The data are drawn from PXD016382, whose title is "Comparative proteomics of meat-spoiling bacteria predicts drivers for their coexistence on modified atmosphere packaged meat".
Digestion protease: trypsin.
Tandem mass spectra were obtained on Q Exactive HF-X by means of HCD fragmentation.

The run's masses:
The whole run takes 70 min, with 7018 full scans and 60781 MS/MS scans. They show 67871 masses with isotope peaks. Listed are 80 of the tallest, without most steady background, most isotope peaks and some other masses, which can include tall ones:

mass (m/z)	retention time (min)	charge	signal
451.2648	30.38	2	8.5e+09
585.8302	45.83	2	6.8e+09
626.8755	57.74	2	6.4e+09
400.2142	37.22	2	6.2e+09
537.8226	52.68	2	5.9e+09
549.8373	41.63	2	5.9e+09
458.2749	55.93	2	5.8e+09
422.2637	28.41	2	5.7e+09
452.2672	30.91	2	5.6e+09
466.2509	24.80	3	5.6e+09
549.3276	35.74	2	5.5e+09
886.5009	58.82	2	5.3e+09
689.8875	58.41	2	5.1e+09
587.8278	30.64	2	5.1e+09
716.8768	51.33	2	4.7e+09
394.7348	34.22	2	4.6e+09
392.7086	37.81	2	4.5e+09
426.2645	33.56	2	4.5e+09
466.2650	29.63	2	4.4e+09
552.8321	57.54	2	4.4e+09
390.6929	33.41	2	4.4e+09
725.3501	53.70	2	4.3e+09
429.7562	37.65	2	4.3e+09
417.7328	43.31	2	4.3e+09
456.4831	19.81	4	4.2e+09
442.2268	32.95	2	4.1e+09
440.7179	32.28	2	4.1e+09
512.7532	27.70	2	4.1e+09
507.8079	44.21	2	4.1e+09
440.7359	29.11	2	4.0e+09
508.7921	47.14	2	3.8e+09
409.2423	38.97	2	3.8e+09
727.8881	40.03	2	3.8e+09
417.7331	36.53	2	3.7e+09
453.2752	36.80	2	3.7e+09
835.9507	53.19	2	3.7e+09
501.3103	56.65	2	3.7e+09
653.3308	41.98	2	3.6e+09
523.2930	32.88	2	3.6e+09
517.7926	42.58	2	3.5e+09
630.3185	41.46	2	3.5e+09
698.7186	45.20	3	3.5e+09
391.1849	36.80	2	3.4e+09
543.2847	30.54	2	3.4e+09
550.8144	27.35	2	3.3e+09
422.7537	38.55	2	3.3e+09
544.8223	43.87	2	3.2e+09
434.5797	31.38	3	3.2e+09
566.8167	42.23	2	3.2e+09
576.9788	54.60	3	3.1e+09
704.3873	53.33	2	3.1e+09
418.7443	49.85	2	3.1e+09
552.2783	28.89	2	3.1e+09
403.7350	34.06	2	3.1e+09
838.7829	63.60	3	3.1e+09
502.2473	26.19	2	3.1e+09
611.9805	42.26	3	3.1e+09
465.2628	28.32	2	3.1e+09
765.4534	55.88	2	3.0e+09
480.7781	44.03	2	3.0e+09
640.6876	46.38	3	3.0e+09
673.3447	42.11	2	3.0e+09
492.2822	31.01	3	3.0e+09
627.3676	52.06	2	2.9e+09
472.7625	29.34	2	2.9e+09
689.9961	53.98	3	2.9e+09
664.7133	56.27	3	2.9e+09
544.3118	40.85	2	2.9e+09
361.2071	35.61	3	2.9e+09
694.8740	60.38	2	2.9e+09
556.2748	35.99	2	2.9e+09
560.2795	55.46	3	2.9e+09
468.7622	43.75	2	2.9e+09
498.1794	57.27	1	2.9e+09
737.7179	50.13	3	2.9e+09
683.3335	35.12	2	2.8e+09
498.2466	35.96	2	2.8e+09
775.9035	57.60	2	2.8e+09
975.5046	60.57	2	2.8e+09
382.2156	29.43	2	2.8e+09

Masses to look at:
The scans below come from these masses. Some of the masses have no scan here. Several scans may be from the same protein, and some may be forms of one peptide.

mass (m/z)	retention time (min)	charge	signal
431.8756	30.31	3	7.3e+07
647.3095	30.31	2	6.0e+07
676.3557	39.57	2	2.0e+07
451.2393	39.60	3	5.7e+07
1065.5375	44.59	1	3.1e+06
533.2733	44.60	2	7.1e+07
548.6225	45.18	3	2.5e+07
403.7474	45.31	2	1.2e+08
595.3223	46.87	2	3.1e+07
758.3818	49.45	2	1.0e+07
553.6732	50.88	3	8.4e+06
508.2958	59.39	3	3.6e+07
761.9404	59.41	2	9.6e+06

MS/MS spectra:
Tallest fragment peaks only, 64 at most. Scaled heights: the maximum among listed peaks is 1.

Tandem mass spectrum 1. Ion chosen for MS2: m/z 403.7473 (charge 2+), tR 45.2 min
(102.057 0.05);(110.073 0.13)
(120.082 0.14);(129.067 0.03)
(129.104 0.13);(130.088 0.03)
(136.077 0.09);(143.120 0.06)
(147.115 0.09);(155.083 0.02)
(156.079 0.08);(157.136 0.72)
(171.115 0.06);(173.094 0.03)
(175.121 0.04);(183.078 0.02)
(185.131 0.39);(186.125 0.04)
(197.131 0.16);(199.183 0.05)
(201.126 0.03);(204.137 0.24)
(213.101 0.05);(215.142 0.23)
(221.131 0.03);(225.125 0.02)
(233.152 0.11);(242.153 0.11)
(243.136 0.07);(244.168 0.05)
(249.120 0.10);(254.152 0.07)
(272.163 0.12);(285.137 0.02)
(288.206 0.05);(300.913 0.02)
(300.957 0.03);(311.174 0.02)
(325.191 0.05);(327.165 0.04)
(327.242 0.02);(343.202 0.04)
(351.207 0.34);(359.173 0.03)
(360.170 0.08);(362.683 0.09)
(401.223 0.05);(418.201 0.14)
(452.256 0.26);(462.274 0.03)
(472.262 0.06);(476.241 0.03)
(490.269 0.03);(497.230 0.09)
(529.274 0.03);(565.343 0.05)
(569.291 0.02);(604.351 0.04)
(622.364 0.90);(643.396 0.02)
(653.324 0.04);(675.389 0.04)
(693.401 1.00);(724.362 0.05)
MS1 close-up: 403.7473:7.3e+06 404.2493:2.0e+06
Assigned peaks:
y7 693.401
y6 622.364
a2 157.136
b2 185.131
y3 351.207
y4 452.256
y2 204.137
int(LT) 215.142
int(LT-H2O) 197.131
imm(F) 120.082
y1-H2O 129.104
int(GLT) 272.163
b3 242.153
y1 147.115
int(GLT-H2O) 254.152
int(GL-CO) 143.120
int(GL) 171.115
y5 565.343
y7-H2O 675.389
y2-H2O 186.125
y6-H2O 604.351
int(AGLT) 343.202
y1-NH3 130.088
int(AG) 129.067
Call: IAGLTFGK
Certainty: very high
From: Methionine--tRNA ligase (metG, A0AB35FXN5)

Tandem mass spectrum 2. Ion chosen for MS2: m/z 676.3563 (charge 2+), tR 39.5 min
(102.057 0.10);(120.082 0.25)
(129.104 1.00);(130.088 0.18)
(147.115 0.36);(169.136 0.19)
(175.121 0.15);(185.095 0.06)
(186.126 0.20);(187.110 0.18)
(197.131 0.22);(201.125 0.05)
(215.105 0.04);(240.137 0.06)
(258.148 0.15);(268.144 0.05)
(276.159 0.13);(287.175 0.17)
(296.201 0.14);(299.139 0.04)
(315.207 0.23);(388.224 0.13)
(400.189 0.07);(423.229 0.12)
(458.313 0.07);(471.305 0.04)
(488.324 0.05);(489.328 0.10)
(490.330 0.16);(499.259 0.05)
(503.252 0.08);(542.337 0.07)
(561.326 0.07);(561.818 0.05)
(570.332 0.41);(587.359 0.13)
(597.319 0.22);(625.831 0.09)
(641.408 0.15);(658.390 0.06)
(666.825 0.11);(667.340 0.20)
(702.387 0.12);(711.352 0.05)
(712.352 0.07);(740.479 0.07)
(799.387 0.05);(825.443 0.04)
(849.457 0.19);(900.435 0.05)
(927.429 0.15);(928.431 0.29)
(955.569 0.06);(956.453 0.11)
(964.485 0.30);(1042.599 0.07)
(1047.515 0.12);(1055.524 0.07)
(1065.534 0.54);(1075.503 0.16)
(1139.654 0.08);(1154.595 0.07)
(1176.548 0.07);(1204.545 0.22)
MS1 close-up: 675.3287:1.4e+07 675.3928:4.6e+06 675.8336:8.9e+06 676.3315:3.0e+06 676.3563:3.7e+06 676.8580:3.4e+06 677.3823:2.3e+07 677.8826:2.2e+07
Assigned peaks:
y9 1065.534
y5-NH3 570.332
y8 964.485
imm(F) 120.082
y10^2 597.319
y7 849.457
b3 287.175
y1 175.121
b4 388.224
y5 587.359
y9-H2O 1047.515
y6 702.387
imm(E) 102.057
y11^2 625.831
b5 503.252
y4 458.313
Call: TGKTDFDEALVR
Certainty: very high
From: Methionine--tRNA ligase (metG, A0AB35FXN5)

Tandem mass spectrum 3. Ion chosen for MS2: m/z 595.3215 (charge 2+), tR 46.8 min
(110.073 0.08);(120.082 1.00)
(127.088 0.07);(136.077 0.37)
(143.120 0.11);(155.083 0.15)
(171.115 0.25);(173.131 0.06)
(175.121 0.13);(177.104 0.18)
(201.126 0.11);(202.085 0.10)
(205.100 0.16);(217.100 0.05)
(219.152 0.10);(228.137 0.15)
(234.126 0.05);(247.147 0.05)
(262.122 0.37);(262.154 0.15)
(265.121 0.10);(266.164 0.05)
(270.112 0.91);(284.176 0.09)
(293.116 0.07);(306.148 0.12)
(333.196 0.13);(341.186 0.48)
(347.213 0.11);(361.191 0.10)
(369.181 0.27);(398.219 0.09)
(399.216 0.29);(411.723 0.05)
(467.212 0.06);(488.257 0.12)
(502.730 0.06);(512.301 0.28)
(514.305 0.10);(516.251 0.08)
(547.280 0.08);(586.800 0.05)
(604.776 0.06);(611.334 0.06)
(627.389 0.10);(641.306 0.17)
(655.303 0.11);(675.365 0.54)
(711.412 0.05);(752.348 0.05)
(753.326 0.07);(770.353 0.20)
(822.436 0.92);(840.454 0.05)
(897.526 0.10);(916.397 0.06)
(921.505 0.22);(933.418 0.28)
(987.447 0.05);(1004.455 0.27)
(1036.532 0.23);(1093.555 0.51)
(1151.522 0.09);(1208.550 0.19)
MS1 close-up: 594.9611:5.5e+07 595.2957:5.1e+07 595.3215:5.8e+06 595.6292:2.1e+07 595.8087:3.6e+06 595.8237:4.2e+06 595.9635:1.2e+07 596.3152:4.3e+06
Assigned peaks:
imm(Y) 136.077
y1 175.121
a2 265.121
y5 627.389
y4 514.305
y8 897.526
b2 293.116
Call: YENGVIPELR
Certainty: high
From: Methionine--tRNA ligase (metG, A0AB35FXN5)

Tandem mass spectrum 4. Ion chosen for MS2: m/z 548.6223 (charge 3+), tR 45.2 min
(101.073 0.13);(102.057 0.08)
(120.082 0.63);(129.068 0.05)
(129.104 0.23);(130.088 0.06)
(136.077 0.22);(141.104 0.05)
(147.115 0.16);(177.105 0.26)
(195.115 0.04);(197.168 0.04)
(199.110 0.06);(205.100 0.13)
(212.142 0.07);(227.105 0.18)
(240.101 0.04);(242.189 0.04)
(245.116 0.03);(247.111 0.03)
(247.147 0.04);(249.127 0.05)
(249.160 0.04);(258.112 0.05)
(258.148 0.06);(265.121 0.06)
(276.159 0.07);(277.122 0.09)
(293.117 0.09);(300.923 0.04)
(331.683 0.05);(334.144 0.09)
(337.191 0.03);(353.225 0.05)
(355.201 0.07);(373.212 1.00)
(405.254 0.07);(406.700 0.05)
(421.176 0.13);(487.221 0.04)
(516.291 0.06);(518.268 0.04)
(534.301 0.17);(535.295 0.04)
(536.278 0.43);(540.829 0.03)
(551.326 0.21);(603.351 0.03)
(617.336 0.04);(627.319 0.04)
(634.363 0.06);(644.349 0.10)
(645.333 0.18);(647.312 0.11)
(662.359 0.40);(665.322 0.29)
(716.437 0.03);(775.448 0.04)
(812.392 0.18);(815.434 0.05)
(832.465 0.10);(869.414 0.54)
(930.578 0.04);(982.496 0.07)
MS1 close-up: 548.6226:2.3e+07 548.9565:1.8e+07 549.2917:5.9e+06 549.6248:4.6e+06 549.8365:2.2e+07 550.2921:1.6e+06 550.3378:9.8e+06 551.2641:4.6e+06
Assigned peaks:
y3 373.212
imm(F) 120.082
y7 869.414
y4 536.278
b5 662.359
y5 665.322
int(GF-CO) 177.105
y1-H2O 129.104
imm(Y) 136.077
b5-NH3 645.333
int(PE) 227.105
y6 812.392
b4 534.301
y1 147.115
int(YEQ) 421.176
int(GF) 205.100
imm(Q) 101.073
y5-H2O 647.312
b7 832.465
b5-H2O 644.349
int(FE) 277.122
int(GFE) 334.144
int(YE) 293.117
imm(E) 102.057
y3-H2O 355.201
b3 405.254
y2 276.159
y8 982.496
y1-NH3 130.088
int(PE-CO) 199.110
y2-H2O 258.148
b4-H2O 516.291
a5 634.363
int(YE-CO) 265.121
int(EQ) 258.112
b5^2 331.683
y6^2 406.700
int(FE-CO) 249.127
b7-NH3 815.434
y4-H2O 518.268
b6 775.448
b10-H2O^2 627.319
int(EQ-H2O) 240.101
b2 242.189
Call: KIYEQLGFEYPEK
Certainty: very high
From: Methionine--tRNA ligase (metG, A0AB35FXN5)

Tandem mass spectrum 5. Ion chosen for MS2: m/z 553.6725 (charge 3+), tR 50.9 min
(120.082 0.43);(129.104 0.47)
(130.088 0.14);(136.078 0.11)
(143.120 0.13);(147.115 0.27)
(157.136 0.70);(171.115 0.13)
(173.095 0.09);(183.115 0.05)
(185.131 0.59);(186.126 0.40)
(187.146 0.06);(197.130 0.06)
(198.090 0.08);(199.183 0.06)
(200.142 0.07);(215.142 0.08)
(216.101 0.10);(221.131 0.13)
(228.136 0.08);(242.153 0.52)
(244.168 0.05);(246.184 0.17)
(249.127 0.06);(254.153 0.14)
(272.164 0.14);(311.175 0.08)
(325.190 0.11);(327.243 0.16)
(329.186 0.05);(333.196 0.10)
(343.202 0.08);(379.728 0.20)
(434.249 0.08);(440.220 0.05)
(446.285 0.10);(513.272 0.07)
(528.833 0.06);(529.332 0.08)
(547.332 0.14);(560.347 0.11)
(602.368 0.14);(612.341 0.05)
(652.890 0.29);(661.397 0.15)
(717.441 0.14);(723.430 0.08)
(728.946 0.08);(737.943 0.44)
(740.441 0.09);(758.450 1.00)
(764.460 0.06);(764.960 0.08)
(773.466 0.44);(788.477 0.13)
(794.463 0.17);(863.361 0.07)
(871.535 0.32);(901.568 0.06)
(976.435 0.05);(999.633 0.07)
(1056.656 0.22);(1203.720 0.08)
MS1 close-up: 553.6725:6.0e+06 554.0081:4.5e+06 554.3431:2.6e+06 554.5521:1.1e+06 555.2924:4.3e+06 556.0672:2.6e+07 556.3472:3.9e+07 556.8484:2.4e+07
Relative to scan 1, the neutral mass is about 852.52 Da heavier. Recurring here: scan 1's b2, b3 and y1. Moved by the same mass: scan 1's y2 to 1056.656 (y11 here), y3 to 1203.720 (y12 here).
Assigned peaks:
y8 758.450
a2 157.136
b2 185.131
b3 242.153
y1-H2O 129.104
y15^2 737.943
y16^2 773.466
imm(F) 120.082
int(GK) 186.126
y9 871.535
y13^2 652.890
y1 147.115
y11 1056.656
y8^2 379.728
y2 246.184
y3-H2O 327.243
y7 661.397
y1-NH3 130.088
y12^2 602.368
y6-NH3^2 272.164
int(GL) 171.115
b8 788.477
int(TF-CO) 221.131
int(GL-CO) 143.120
y6 560.347
int(FGK) 333.196
int(TGG) 216.101
int(FGKL) 446.285
y8-H2O 740.441
y12 1203.720
y16-H2O^2+i 764.960
int(TGG-H2O) 198.090
int(AGLT) 343.202
y4-NH3^2 215.142
y15-H2O^2 728.946
y10 999.633
int(PTGGTV) 513.272
y16-H2O^2 764.460
int(TF) 249.127
y11^2 528.833
b9 901.568
Call: IAGLTFGKLPTGGTVVK
Certainty: very high
From: Methionine--tRNA ligase (metG, A0AB35FXN5)

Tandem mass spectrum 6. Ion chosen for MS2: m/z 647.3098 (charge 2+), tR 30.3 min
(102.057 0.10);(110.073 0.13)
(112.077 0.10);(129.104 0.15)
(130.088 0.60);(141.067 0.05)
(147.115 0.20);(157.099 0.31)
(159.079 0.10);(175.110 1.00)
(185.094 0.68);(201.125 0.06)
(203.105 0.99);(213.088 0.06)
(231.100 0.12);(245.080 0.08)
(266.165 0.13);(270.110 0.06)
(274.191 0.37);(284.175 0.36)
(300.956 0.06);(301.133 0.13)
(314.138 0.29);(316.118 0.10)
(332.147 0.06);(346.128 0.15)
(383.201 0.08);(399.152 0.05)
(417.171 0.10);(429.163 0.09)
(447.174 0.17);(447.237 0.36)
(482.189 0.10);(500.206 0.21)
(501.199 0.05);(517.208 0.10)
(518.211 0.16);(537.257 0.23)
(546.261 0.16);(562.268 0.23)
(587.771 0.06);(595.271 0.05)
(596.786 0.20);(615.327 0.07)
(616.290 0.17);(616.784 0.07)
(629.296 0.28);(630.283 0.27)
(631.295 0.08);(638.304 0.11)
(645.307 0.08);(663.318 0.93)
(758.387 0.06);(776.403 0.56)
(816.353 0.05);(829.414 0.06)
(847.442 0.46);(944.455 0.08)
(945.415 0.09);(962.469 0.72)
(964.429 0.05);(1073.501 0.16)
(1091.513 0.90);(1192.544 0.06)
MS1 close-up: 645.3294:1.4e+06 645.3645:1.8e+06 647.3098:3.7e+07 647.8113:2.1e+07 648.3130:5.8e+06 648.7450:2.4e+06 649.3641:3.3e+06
Assigned peaks:
a2 175.110
b2 203.105
y5 663.318
y9 1091.513
y8 962.469
b2-H2O 185.094
y1-NH3 130.088
y6 776.403
y7 847.442
y2 284.175
y3 447.237
b3-H2O 314.138
y4 562.268
y9-H2O^2 537.257
b5-H2O 500.206
y1 147.115
y10^2 596.786
b4 447.174
b5 518.211
y9^2 546.261
y9-H2O 1073.501
y1-H2O 129.104
int(TED) 346.128
y2-H2O 266.165
int(YH) 301.133
imm(H) 110.073
int(TE) 231.100
precursor-H2O^2 638.304
int(TDYH) 517.208
int(EDA) 316.118
imm(E) 102.057
b4-H2O 429.163
int(ED) 245.080
y5-H2O 645.307
b6 631.295
y8-H2O 944.455
b3 332.147
y6-H2O 758.387
y10-H2O^2 587.771
int(TE-H2O) 213.088
Call: TTEDAITDYHK
Certainty: very high
From: Methionine--tRNA ligase (metG, A0AB35FXN5)

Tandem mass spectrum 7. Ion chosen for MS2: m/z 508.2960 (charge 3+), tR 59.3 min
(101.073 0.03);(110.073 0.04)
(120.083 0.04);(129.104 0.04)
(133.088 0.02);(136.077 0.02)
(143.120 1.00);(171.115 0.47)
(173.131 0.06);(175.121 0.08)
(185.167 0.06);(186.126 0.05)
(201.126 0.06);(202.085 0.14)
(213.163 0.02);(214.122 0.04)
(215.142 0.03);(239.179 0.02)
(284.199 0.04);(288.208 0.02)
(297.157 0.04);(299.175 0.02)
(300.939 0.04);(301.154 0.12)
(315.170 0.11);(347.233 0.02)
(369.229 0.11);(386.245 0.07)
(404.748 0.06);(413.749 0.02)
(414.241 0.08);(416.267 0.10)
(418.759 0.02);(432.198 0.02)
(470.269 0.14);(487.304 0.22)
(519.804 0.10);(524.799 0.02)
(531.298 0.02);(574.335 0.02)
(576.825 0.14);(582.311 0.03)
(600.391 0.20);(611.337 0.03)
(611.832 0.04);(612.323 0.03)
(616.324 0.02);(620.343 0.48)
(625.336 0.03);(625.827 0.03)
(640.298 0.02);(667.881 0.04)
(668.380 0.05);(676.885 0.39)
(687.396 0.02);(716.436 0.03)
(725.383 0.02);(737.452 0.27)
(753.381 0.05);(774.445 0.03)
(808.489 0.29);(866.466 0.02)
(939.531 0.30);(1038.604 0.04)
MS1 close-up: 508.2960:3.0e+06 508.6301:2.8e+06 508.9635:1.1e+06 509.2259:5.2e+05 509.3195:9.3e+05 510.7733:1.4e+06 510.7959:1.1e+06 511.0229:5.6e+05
Assigned peaks:
a2 143.120
y12^2 620.343
b2 171.115
y13^2 676.885
y9 939.531
y8 808.489
y7 737.452
y5 487.304
y6 600.391
y9^2 470.269
y11^2 576.825
int(SN) 202.085
int(SNV) 301.154
int(LSN) 315.170
y7^2 369.229
y4 416.267
y10^2 519.804
y1 175.121
int(VLSN) 414.241
int(LS) 201.126
y8^2 404.748
int(LS-CO) 173.131
int(VL-CO) 185.167
int(NV-CO) 186.126
y13-H2O^2+i 668.380
imm(H) 110.073
int(LSN-H2O) 297.157
b3 284.199
y12-NH3^2 611.832
int(NV) 214.122
y10 1038.604
y13-H2O^2 667.881
y12-H2O^2 611.337
int(SNVM) 432.198
y2 288.208
int(VL) 213.163
Call: AVLSNVMAHLAGALR
Certainty: very high
From: Methionine--tRNA ligase (metG, A0AB35FXN5)

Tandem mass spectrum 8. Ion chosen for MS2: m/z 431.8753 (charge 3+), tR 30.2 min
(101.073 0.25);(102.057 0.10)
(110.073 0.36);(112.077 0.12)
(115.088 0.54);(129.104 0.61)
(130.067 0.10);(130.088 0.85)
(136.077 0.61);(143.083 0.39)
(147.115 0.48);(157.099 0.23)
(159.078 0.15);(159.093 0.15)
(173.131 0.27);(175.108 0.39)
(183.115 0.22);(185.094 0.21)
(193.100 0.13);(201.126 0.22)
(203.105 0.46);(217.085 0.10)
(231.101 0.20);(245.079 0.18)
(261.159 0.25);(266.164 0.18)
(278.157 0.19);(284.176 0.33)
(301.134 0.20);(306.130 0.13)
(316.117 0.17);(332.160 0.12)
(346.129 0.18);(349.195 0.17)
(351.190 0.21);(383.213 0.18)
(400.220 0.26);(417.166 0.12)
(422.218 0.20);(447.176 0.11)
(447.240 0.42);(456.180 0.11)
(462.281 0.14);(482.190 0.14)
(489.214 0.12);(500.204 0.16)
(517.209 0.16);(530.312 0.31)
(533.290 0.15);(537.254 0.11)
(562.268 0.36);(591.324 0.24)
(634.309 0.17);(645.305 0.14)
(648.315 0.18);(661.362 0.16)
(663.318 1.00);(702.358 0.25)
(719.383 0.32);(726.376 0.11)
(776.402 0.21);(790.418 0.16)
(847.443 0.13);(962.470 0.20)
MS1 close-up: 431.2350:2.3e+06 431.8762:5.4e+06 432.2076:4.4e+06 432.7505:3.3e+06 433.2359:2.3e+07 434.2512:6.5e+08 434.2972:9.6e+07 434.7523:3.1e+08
Same neutral mass as scan 6, at another charge and at about the same time. Recurring here: scan 6's y1, y2, y3, y4, y5, y6, y7 and y8.
Assigned peaks:
y5 663.318
y1-NH3 130.088
y1-H2O 129.104
imm(Y) 136.077
y1 147.115
b2 203.105
y3 447.240
a2 175.108
y4 562.268
imm(H) 110.073
y2 284.176
y6 776.402
b2-H2O 185.094
int(TE) 231.101
int(YH) 301.134
y8 962.470
int(ED) 245.079
y2-H2O 266.164
int(TED) 346.129
int(EDA) 316.117
b5-H2O 500.204
int(TDYH) 517.209
y5-H2O 645.305
y7 847.443
y5^2 332.160
int(TEDA) 417.166
y9-H2O^2 537.254
b4 447.176
int(TD) 217.085
imm(E) 102.057
Call: TTEDAITDYHK
Certainty: very high
From: Methionine--tRNA ligase (metG, A0AB35FXN5)
Probable co-eluting peptide: AAQELAMK, 2+, precursor 431.23. Ions: b2 143.083, y2 278.157, y3 349.195, y4 462.281, y5 591.324, y6 719.383, y7 790.418

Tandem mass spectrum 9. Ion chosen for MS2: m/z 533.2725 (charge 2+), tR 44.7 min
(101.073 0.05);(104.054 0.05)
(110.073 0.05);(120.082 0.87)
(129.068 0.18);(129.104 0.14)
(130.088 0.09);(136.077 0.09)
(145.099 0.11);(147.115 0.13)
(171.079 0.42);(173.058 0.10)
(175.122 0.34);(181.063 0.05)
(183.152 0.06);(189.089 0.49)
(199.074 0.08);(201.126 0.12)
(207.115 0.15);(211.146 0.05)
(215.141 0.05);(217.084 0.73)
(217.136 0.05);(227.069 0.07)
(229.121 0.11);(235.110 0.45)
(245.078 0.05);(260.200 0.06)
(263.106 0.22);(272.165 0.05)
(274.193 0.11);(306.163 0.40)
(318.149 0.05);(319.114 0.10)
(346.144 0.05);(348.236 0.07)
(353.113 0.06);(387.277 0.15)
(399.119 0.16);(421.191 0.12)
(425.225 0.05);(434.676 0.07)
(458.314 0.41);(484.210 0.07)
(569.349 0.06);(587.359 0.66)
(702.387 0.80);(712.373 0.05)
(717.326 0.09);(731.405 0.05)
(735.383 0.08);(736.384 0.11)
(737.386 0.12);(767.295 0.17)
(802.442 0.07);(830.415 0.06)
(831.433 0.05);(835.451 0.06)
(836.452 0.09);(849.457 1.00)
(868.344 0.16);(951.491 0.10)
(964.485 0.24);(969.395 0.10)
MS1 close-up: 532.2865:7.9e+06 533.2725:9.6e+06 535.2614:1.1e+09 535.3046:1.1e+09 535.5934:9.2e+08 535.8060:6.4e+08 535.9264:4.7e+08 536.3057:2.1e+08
Against scan 2, this peptide measures about 286.17 Da lighter. Shared peaks include scan 2's y1, y4, y5, y6, y7 and y8. Shifted by that mass: scan 2's b5 to 217.084 (b2 here).
Assigned peaks:
y7 849.457
imm(F) 120.082
y6 702.387
b2 217.084
y5 587.359
a2 189.089
int(DF-CO) 235.110
y4 458.314
y1 175.122
y8 964.485
int(DF) 263.106
y3 387.277
y2 274.193
b2-H2O 199.074
int(DE-H2O) 227.069
y5-H2O 569.349
int(DE) 245.078
b3-H2O 346.144
Call: TDFDEALVR
Certainty: very high
From: Methionine--tRNA ligase (metG, A0AB35FXN5)

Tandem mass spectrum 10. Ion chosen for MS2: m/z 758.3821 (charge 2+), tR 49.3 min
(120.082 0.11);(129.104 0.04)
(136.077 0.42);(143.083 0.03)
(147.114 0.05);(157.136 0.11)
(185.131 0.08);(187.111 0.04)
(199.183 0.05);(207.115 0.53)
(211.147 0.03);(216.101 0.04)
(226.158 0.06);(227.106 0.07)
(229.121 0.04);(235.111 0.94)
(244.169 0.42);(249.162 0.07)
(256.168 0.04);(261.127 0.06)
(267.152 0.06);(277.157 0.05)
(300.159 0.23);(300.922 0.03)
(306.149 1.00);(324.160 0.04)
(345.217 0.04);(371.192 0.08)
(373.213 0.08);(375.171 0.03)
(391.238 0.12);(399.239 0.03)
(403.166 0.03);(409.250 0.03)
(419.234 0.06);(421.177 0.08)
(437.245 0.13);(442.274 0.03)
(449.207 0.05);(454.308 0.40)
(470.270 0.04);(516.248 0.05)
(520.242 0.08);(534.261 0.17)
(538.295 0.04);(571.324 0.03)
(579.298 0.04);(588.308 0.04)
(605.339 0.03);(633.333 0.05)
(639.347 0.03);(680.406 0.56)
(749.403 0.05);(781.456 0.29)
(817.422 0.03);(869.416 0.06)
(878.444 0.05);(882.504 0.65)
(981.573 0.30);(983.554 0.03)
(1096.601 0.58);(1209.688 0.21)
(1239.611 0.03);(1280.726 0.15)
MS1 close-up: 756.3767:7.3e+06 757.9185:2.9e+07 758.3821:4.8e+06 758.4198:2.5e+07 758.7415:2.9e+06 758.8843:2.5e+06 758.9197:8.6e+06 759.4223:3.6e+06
Compared with scan 4, the neutral mass is about 128.10 Da lighter. The peaks in common include that scan's y1, y3 and y7. Moved by the same mass: that scan's b3 to 277.157 (b2 here), b5 to 534.261 (b4 here).
Assigned peaks:
imm(Y) 136.077
b4 534.261
imm(F) 120.082
y3 373.213
a2 249.162
y7 869.416
y1 147.114
b4-H2O 516.248
b2 277.157
y1-H2O 129.104
y10 1239.611
Call: IYEQLGFEYPEK
Certainty: low
Other possibilities: IYEQLGFEYEPK (very low)
From: Methionine--tRNA ligase (metG, A0AB35FXN5), if the peptide is right
Probable co-eluting peptide: YAALDVTTPEPLPK, 2+, precursor 757.92. Ions: b2 235.111, y2 244.169, b3 306.149, b4 419.234, y4 454.308, b6 633.333, y6 680.406, y7 781.456, y8 882.504, y9 981.573, y10 1096.601, y11 1209.688, y12 1280.726

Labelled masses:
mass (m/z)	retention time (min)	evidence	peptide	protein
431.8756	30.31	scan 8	TTEDAITDYHK	metG
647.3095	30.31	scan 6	TTEDAITDYHK	metG
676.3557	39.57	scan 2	TGKTDFDEALVR	metG
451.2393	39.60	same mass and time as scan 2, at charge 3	TGKTDFDEALVR	metG
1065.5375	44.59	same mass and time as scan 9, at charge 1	TDFDEALVR	metG
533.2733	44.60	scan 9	TDFDEALVR	metG
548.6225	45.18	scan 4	KIYEQLGFEYPEK	metG
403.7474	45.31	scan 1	IAGLTFGK	metG
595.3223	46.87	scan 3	YENGVIPELR	metG
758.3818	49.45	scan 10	IYEQLGFEYPEK (uncertain)	metG, if the peptide is right
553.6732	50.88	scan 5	IAGLTFGKLPTGGTVVK	metG
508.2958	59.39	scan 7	AVLSNVMAHLAGALR	metG
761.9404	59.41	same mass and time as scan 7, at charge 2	AVLSNVMAHLAGALR	metG

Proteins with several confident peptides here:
- Scans 1, 2, 3, 4, 5, 6, 7, 8 and 9: 8 peptides of Methionine--tRNA ligase (metG, A0AB35FXN5). These scans cover residues 411-443, 484-498, 514-526 and 530-546 of its 703 residues. Scan 10 may belong here too.